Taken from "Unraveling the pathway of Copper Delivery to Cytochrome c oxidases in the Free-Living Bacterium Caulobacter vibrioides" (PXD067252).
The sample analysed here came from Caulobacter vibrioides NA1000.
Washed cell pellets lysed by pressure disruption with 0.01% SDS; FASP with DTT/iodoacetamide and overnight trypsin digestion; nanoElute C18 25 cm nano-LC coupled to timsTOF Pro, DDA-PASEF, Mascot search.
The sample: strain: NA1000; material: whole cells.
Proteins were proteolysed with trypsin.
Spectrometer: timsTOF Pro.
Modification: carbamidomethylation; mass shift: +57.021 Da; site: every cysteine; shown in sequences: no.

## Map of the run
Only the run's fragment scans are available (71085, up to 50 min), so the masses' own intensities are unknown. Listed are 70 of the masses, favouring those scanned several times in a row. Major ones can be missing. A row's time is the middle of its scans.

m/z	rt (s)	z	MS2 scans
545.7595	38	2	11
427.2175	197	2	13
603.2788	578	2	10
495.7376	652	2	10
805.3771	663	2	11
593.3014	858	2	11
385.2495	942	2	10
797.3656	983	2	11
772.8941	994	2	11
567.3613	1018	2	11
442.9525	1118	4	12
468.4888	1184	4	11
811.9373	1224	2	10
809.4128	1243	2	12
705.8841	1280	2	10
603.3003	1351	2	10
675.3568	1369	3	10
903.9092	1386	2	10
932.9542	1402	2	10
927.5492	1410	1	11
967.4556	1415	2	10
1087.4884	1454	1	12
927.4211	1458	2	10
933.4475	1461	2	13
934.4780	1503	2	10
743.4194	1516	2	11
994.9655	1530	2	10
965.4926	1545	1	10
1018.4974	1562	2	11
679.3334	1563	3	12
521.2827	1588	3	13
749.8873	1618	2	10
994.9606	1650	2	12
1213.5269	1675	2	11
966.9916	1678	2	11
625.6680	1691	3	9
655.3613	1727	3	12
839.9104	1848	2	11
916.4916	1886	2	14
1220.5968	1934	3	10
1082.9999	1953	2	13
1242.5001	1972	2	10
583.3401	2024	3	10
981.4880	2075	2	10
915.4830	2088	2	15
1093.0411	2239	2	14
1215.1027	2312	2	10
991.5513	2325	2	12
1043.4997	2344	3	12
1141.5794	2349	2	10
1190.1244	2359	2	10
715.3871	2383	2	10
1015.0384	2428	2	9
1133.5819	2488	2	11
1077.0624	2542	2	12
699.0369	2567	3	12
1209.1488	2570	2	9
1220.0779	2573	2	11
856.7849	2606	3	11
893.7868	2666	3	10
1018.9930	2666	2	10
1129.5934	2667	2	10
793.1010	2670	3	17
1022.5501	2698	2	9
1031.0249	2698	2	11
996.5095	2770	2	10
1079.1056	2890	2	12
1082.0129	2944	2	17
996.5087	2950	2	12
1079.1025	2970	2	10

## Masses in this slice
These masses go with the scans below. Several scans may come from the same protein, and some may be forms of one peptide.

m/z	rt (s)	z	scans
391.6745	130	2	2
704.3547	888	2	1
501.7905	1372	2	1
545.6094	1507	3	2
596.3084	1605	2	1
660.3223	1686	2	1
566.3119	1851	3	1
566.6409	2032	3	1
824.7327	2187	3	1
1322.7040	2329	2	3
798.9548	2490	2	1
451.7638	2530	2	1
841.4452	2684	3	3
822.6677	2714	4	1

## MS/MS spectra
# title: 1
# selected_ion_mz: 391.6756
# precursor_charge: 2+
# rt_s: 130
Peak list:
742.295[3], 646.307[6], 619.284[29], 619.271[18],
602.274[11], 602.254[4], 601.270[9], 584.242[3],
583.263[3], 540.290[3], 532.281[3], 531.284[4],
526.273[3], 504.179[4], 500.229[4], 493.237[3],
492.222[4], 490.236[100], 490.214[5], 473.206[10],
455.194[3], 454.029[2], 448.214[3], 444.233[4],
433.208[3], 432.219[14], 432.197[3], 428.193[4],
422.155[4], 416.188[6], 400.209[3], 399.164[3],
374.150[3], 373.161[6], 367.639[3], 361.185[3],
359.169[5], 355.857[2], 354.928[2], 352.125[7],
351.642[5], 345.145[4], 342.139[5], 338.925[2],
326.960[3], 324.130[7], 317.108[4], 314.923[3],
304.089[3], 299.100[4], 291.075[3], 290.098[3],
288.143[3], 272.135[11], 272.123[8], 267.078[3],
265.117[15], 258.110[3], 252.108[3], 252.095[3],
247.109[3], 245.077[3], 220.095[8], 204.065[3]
Ranked matches:
#1 YEGGSNR	0.95
Source protein: HipB-family transcriptional regulator (CCNA_02755, A0A0H3CBD7)
Interpreted peaks:
490.236  y5
619.284  y6
265.117  a2
272.135  y2-NH3
473.206  y5-NH3
601.270  y6-H2O
416.188  y4-NH3
359.169  y3-NH3
602.254  y6-NH3
433.208  y4

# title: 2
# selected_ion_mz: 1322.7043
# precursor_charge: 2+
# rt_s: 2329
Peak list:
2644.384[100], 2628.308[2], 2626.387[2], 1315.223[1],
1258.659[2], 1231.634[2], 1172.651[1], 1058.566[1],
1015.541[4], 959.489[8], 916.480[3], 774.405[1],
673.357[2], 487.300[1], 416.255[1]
Ranked matches:
#1 ALISSSTQQVSQGVSLVGQTGEALQR	0.90
Source protein: Chemoreceptor McpA (mcpA, Q00986)
Interpreted peaks:
2644.384  parent
959.489  y9
1015.541  b10
916.480  b9
673.357  y6
1258.659  y12
487.300  y4
416.255  y3
774.405  y7
1058.566  y10

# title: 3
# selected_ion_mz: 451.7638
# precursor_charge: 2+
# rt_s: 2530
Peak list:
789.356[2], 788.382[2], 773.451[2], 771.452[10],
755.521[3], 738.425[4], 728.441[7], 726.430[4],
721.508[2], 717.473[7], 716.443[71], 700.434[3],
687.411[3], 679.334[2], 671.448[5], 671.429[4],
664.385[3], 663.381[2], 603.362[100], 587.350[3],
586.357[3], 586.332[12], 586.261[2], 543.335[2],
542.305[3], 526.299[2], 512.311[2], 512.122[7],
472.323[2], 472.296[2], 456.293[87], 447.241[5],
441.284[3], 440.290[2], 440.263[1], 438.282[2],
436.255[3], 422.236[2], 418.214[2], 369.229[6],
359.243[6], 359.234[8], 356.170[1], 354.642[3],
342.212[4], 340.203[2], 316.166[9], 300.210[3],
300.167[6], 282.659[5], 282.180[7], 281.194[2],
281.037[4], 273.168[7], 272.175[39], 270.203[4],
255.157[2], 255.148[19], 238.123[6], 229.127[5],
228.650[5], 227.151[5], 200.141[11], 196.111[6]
Ranked matches:
#1 WLFPIAR	0.90
Source protein: Uncharacterized protein (CCNA_00906, A0A0H3C6S5)
Interpreted peaks:
603.362  y5
456.293  y4
716.443  y6
272.175  a2
586.332  y5-NH3
282.180  int(PIA)
300.167  b2
359.243  y3
447.241  b3
229.127  y2-NH3
228.650  y4^2+
342.212  y3-NH3
438.282  y4-H2O

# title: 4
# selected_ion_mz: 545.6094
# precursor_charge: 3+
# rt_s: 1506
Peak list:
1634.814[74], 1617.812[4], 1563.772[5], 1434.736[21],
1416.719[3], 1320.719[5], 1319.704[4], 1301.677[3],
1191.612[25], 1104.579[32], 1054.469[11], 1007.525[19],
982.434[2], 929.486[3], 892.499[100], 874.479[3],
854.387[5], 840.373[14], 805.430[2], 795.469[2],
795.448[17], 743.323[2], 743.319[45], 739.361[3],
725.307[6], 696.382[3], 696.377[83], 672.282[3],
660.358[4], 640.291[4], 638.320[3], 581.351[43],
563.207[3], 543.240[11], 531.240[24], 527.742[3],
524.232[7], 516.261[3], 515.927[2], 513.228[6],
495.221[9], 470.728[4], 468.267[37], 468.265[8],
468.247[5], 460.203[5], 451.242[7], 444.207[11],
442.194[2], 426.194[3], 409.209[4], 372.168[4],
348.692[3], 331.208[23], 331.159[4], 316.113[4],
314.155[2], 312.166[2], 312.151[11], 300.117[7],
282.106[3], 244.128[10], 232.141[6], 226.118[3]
Ranked matches:
#1 AEDKSPDPVDIHVGR	0.99
Source protein: HipB-family transcriptional regulator (CCNA_02755, A0A0H3CBD7)
Interpreted peaks:
892.499  y8
696.377  y6
1634.814  parent
743.319  b7
581.351  y5
468.267  y4
1104.579  y10
1191.612  y11
531.240  b5
331.208  y3
1434.736  y13
1007.525  y9
795.448  y7
840.373  b8
444.207  b4
1054.469  b10
244.128  int(DK)
300.117  int(SPD)
524.232  int(PDPVD)
451.242  y4-NH3
232.141  y2
725.307  b7-H2O
513.228  b5-H2O
1563.772  y14
460.203  int(EDKS)
316.113  b3
1319.704  y12
331.159  int(DKS)
660.358  y12^2+
409.209  int(PDPV)
282.106  int(SPD-H2O)
1416.719  y13-H2O
527.742  b10^2+
348.692  y6^2+
426.194  b4-H2O

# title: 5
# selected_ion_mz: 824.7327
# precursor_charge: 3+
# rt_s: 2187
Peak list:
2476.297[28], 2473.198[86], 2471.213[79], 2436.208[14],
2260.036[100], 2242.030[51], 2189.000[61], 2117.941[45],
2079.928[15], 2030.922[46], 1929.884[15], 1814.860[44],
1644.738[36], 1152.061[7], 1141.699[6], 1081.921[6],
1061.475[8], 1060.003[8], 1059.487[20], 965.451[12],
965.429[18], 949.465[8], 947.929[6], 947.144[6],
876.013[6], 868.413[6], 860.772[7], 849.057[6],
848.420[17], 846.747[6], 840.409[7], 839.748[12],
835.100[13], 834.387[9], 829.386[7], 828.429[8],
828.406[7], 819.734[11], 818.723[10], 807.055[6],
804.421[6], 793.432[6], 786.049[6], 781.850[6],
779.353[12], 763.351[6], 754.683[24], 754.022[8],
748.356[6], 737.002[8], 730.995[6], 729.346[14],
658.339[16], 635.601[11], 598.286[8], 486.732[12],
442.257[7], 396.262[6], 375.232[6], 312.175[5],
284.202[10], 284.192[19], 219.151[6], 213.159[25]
Ranked matches:
#1 VIAASTDGLSTGADEIAHASDDLSR	0.90
Source protein: Chemoreceptor McpA (mcpA, Q00986)
Interpreted peaks:
2260.036  y23
2189.000  y22
2242.030  y23-H2O
2030.922  y20
2117.941  y21
1814.860  y18
1644.738  y16
213.159  b2
1059.487  y21^2+
658.339  b7
1929.884  y19
2079.928  b22-H2O
779.353  y15^2+
965.451  y19^2+
284.202  b3
818.723  parent-H2O^3+
598.286  y11-H2O^2+
442.257  b5
375.232  y3
763.351  y7

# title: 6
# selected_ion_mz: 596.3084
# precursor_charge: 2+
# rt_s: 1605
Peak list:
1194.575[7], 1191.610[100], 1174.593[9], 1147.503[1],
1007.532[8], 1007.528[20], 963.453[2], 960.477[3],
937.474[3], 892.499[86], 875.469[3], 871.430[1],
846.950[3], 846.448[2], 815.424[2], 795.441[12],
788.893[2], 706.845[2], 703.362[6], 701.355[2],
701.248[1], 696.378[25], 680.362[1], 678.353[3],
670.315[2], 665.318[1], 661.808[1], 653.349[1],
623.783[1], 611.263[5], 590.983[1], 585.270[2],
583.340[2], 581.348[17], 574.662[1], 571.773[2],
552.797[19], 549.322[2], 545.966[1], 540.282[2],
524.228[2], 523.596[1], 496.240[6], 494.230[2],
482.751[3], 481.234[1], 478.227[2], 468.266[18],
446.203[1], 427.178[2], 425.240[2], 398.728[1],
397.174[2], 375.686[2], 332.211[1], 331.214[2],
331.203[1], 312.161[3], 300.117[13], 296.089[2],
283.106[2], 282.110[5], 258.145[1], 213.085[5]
Relative to scan 4, the neutral mass is about 443.20 Da lighter. The peaks in common include scan 4's y3, y4, y5, y6, y7, y8 and y9. Shifted by that mass: that scan's b7 to 300.117 (b3 here), b8 to 397.174 (b4 here), b10 to 611.263 (b6 here).
Ranked matches:
#1 SPDPVDIHVGR	0.99
Source protein: HipB-family transcriptional regulator (CCNA_02755, A0A0H3CBD7)
Interpreted peaks:
1191.610  parent
892.499  y8
696.378  y6
1007.528  y9
552.797  y10^2+
468.266  y4
581.348  y5
300.117  b3
795.441  y7
496.240  b5
611.263  b6
282.110  b3-H2O
213.085  int(PD)
960.477  b9
875.469  y8-NH3
397.174  b4
427.178  int(DPVD)
425.240  int(PVDI)
331.214  y3
478.227  b5-H2O

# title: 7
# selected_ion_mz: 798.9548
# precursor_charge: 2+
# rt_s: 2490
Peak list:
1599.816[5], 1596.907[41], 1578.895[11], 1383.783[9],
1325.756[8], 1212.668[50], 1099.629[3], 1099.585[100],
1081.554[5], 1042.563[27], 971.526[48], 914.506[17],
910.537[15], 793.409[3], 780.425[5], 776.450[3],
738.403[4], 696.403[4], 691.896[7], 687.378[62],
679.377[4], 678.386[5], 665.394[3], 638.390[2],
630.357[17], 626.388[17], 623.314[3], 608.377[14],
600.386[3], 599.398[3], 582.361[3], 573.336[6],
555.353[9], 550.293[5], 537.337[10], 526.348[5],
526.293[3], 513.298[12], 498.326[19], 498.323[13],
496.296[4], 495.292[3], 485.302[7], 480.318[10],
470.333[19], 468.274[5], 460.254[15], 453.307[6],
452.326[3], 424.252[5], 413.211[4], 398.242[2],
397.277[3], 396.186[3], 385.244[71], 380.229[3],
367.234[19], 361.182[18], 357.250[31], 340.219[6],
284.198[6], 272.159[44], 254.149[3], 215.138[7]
Ranked matches:
#1 TLGLIGAGNIGGIVADR	0.99
Source protein: D-3-phosphoglycerate dehydrogenase (CCNA_03322, A0A0H3CCT7)
Interpreted peaks:
1099.585  y12
385.244  b4
687.378  y7
1212.668  y13
971.526  y10
272.159  b3
1596.907  parent
357.250  a4
1042.563  y11
498.326  b5
367.234  b4-H2O
470.333  a5
361.182  y3
626.388  b7
914.506  y9
630.357  y6
460.254  y4
910.537  b10
608.377  b7-H2O
480.318  b5-H2O
537.337  b6-H2O
555.353  b6
1325.756  y14
215.138  b2
691.896  y15^2+
573.336  y5
284.198  int(LGL)
780.425  b9-NH3
550.293  y12^2+
254.149  b3-H2O
665.394  b8-H2O

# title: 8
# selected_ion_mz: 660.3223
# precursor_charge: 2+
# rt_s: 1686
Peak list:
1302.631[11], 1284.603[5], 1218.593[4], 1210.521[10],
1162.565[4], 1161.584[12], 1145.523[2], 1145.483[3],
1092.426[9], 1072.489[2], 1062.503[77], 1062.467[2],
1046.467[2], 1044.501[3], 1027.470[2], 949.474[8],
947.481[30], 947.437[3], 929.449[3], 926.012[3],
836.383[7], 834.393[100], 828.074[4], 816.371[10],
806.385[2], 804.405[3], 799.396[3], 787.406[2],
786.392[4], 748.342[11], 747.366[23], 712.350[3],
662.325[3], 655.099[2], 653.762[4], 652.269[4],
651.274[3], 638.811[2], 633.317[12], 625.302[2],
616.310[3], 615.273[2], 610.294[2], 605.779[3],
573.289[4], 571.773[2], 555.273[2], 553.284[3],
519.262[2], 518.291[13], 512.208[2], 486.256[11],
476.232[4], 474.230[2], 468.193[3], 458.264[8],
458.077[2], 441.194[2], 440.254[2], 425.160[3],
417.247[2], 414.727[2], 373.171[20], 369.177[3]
Ranked matches:
#1 TGVDISNDTLER	0.99
Source protein: 4-hydroxy-tetrahydrodipicolinate synthase (dapA, Q9A900)
Interpreted peaks:
834.393  y7
1062.503  y9
947.481  y8
747.366  y6
373.171  b4
518.291  y4
633.317  y5
1161.584  y10
486.256  b5
816.371  y7-H2O
458.264  a5
573.289  b6
1218.593  y11
1044.501  y9-H2O
1145.523  b11
555.273  b6-H2O
417.247  y3

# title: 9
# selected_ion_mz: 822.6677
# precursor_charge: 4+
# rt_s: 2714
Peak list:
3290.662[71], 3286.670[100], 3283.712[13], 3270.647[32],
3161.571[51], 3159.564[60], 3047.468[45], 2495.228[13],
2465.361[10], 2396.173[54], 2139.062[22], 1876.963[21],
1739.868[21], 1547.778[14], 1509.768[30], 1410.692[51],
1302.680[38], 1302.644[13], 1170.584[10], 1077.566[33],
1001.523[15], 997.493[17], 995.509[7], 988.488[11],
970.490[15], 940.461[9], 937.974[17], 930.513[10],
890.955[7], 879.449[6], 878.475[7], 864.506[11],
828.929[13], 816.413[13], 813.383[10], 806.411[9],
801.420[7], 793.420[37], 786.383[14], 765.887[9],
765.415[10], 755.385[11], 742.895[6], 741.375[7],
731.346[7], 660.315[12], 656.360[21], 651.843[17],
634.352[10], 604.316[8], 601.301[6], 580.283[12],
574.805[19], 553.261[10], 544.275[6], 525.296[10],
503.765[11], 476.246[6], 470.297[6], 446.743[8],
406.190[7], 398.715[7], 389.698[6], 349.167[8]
Ranked matches:
#1 KLLDEGHVGGAAFDVFTVEPAKENPLFGSDK	0.98
Source protein: D-3-phosphoglycerate dehydrogenase (CCNA_03322, A0A0H3CCT7)
Interpreted peaks:
3159.564  y30
2396.173  y23
1410.692  b14
1302.680  y12
793.420  b7
1077.566  b11
1509.768  b15
656.360  b6
1739.868  b17-H2O
574.805  b12^2+
651.843  y12^2+
1302.644  b25-H2O^2+
816.413  y15^2+
828.929  b16^2+
2495.228  y24
503.765  b10^2+
988.488  y9-H2O
755.385  b15^2+
553.261  y5
765.887  y14^2+
446.743  b8^2+
349.167  y3
406.190  y4
470.297  b4
879.449  b17^2+

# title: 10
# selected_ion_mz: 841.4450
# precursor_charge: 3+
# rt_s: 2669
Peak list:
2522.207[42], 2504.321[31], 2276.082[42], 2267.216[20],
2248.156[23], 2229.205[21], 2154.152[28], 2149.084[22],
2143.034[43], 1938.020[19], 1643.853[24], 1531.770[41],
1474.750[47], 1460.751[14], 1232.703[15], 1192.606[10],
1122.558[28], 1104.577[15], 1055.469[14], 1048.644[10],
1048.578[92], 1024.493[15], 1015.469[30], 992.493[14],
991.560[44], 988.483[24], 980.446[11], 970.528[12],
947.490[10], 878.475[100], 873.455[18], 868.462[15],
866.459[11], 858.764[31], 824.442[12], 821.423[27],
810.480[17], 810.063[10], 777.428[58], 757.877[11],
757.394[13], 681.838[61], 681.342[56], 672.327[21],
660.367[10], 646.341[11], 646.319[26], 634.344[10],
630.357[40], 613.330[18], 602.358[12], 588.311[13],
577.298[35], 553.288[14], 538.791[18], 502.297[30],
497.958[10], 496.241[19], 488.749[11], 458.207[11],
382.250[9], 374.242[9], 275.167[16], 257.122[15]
Ranked matches:
#1 KDLGYSQQALADALGLTFQQVQK	0.99
Source protein: HipB-family transcriptional regulator (CCNA_02755, A0A0H3CBD7)
Interpreted peaks:
878.475  y7
1048.578  y9
681.838  b13^2+ 13C
777.428  y6
681.342  b13^2+
1474.750  b14
991.560  y8
1531.770  b15
630.357  y5
577.298  b5
502.297  y4
646.319  b6-H2O
2248.156  b21
2149.084  b20
672.327  b13-H2O^2+
496.241  b9^2+
873.455  b17^2+
613.330  y5-NH3
275.167  y2
257.122  int(QQ)
1232.703  y11
1104.577  b10
757.394  b15-H2O^2+
588.311  b11^2+
757.877  b15-NH3^2+
374.242  y3

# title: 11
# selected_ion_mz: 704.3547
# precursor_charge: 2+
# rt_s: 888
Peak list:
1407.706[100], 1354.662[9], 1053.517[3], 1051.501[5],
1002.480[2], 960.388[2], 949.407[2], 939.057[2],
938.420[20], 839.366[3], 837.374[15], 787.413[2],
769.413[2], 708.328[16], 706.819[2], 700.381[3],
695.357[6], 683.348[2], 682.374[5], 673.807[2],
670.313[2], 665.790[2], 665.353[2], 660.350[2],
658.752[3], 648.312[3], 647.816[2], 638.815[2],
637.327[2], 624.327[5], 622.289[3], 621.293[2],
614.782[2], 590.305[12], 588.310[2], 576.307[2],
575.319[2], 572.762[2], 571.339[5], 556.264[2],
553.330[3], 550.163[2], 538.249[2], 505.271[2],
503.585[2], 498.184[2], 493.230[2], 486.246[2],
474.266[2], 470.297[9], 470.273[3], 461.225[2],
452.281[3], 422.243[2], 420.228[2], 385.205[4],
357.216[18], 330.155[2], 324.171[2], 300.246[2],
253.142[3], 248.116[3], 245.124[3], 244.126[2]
Ranked matches:
#1 LDKLTESQSGSSR	0.99
Source protein: Endoglucanase E (CCNA_02538, A0A0H3CAX0)
Interpreted peaks:
1407.706  parent
938.420  y9
357.216  b3
708.328  y7
837.374  y8
590.305  y11^2+
470.297  b4
695.357  parent-H2O^2+
1051.501  y10
571.339  b5
682.374  b6-H2O
385.205  b7-H2O^2+
452.281  b4-H2O
648.312  y12^2+ 13C
553.330  b5-H2O
700.381  b6
245.124  y2-NH3
683.348  b6-NH3
493.230  y5
647.816  y12^2+
638.815  y12-H2O^2+
787.413  b7
769.413  b7-H2O
621.293  y6

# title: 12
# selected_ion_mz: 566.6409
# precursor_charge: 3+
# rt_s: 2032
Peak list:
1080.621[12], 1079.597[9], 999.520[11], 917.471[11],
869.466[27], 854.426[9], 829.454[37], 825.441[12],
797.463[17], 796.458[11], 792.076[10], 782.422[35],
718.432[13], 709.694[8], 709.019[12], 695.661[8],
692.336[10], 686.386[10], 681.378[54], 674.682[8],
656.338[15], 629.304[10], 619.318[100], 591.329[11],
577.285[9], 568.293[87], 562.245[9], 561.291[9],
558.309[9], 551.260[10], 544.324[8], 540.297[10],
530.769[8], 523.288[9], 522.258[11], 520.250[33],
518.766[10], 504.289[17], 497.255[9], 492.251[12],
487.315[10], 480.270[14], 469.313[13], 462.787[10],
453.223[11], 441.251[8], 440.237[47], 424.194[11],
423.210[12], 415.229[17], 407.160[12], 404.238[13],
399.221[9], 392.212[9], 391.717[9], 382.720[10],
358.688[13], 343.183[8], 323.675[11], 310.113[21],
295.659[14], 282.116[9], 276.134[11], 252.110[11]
Ranked matches:
#1 N[Deamidated]GHPLVPLSTLQAGHR	0.98
Source protein: Uncharacterized protein (CCNA_00906, A0A0H3C6S5)
Interpreted peaks:
619.318  b6
568.293  y5
681.378  y6
440.237  y4
829.454  b8
782.422  y7
520.250  b5
869.466  y8
310.113  b3
415.229  b8^2+
358.688  b7^2+
407.160  b4
423.210  y4-NH3
999.520  b10-H2O
276.134  y5-NH3^2+
540.297  y10^2+
551.260  y5-NH3
686.386  y13-NH3^2+
399.221  int(PLST)
391.717  y7^2+
1079.597  y10
282.116  a3

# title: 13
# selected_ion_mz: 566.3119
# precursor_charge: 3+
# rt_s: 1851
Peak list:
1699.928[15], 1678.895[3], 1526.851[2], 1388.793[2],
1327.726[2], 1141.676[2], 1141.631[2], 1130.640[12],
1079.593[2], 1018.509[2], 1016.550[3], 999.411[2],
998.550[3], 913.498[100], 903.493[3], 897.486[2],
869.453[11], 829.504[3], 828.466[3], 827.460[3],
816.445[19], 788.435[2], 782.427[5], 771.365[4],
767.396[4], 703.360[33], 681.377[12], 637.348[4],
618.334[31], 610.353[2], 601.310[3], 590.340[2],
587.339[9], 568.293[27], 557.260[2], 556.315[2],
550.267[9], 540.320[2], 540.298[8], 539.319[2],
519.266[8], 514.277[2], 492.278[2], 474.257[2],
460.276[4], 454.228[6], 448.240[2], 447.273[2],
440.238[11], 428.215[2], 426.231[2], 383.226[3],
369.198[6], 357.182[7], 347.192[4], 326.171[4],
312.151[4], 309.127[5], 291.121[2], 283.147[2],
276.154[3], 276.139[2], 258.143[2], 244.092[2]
Compared with scan 12, the neutral mass is about 0.99 Da lighter. The peaks in common include scan 12's y4, y5, y6, y7, y8, y10 and y10^2+. Moved by the same mass: that scan's b3 to 309.127, b5 to 519.266, b6 to 618.334, b8 to 828.466.
Ranked matches:
#1 NGHPLVPLSTLQAGHR	0.99
Source protein: Uncharacterized protein (CCNA_00906, A0A0H3C6S5)
Interpreted peaks:
618.334  b6
568.293  y5
681.377  y6
440.238  y4
869.453  y8
519.266  b5
540.298  y10^2+
369.198  y3
782.427  y7
309.127  b3
828.466  b8
601.310  b6-NH3
1016.550  b10
426.231  y8-H2O^2+
590.340  a6
1079.593  y10
1388.793  y13
291.121  b3-H2O
447.273  int(HPLV)
276.139  y5-NH3^2+
897.486  b9-H2O
556.315  b11-H2O^2+
Another precursor seems to contribute: GYPIDQLAEK/2 at m/z 567.30, with y2 276.154, y3 347.192, y4 460.276, y6 703.360, y7 816.445, y8 913.498

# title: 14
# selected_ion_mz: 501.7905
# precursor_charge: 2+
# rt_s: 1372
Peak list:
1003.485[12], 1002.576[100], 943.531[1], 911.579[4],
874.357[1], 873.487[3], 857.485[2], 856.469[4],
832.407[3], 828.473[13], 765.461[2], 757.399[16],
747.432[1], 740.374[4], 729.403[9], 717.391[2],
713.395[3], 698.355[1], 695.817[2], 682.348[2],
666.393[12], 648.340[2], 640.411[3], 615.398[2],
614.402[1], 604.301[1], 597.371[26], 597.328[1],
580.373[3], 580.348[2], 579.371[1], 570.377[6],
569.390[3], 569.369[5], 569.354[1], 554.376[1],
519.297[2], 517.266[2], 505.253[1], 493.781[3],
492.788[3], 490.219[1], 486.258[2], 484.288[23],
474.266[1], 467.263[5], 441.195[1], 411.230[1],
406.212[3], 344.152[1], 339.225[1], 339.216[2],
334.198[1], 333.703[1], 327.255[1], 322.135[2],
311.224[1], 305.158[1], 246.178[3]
Ranked matches:
#1 RVVELCVK	0.99
Source protein: 4-hydroxy-tetrahydrodipicolinate synthase (dapA, Q9A900)
Interpreted peaks:
1002.576  parent
597.371  b5
484.288  b4
757.399  b6
828.473  y7-H2O
729.403  y6-H2O
467.263  b4-NH3
856.469  b7
740.374  b6-NH3
246.178  y2
406.212  y3
492.788  parent-H2O^2+
519.297  y4
648.340  y5
580.348  b5-NH3
327.255  a3

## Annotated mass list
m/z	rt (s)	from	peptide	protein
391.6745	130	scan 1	YEGGSNR	HipB-family transcriptional regulator (A0A0H3CBD7)
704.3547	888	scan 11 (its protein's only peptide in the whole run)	LDKLTESQSGSSR	Endoglucanase E (A0A0H3CAX0) (rests on one peptide)
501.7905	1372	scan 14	RVVELCVK	dapA
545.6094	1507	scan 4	AEDKSPDPVDIHVGR	HipB-family transcriptional regulator (A0A0H3CBD7)
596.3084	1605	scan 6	SPDPVDIHVGR	HipB-family transcriptional regulator (A0A0H3CBD7)
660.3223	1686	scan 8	TGVDISNDTLER	dapA
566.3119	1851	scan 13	NGHPLVPLSTLQAGHR	Uncharacterized protein (A0A0H3C6S5)
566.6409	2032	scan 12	N[Deamidated]GHPLVPLSTLQAGHR	Uncharacterized protein (A0A0H3C6S5)
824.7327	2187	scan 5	VIAASTDGLSTGADEIAHASDDLSR	mcpA
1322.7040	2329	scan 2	ALISSSTQQVSQGVSLVGQTGEALQR	mcpA
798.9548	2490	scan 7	TLGLIGAGNIGGIVADR	D-3-phosphoglycerate dehydrogenase (A0A0H3CCT7)
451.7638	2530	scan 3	WLFPIAR	Uncharacterized protein (A0A0H3C6S5)
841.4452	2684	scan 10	KDLGYSQQALADALGLTFQQVQK	HipB-family transcriptional regulator (A0A0H3CBD7)
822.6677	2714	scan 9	KLLDEGHVGGAAFDVFTVEPAKENPLFGSDK	D-3-phosphoglycerate dehydrogenase (A0A0H3CCT7)

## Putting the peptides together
- Scans 1, 4, 6 and 10: 4 peptides of HipB-family transcriptional regulator (CCNA_02755, A0A0H3CBD7). These scans cover residues 2-16 and 23-52 of its 132 residues.
- Scans 2 and 5: 2 peptides of Chemoreceptor McpA (mcpA, Q00986). These scans cover residues 350-374 and 500-525 of its 657 residues.
- Scans 3, 12 and 13: 2 peptides of Uncharacterized protein (CCNA_00906, A0A0H3C6S5). These scans cover residues 49-55 and 251-266 of its 304 residues.
- Scans 7 and 9: 2 peptides of D-3-phosphoglycerate dehydrogenase (CCNA_03322, A0A0H3CCT7). These scans cover residues 144-160 and 244-274 of its 526 residues.
- Scans 8 and 14: 2 peptides of 4-hydroxy-tetrahydrodipicolinate synthase (dapA, Q9A900). These scans cover residues 61-68 and 142-153 of its 294 residues.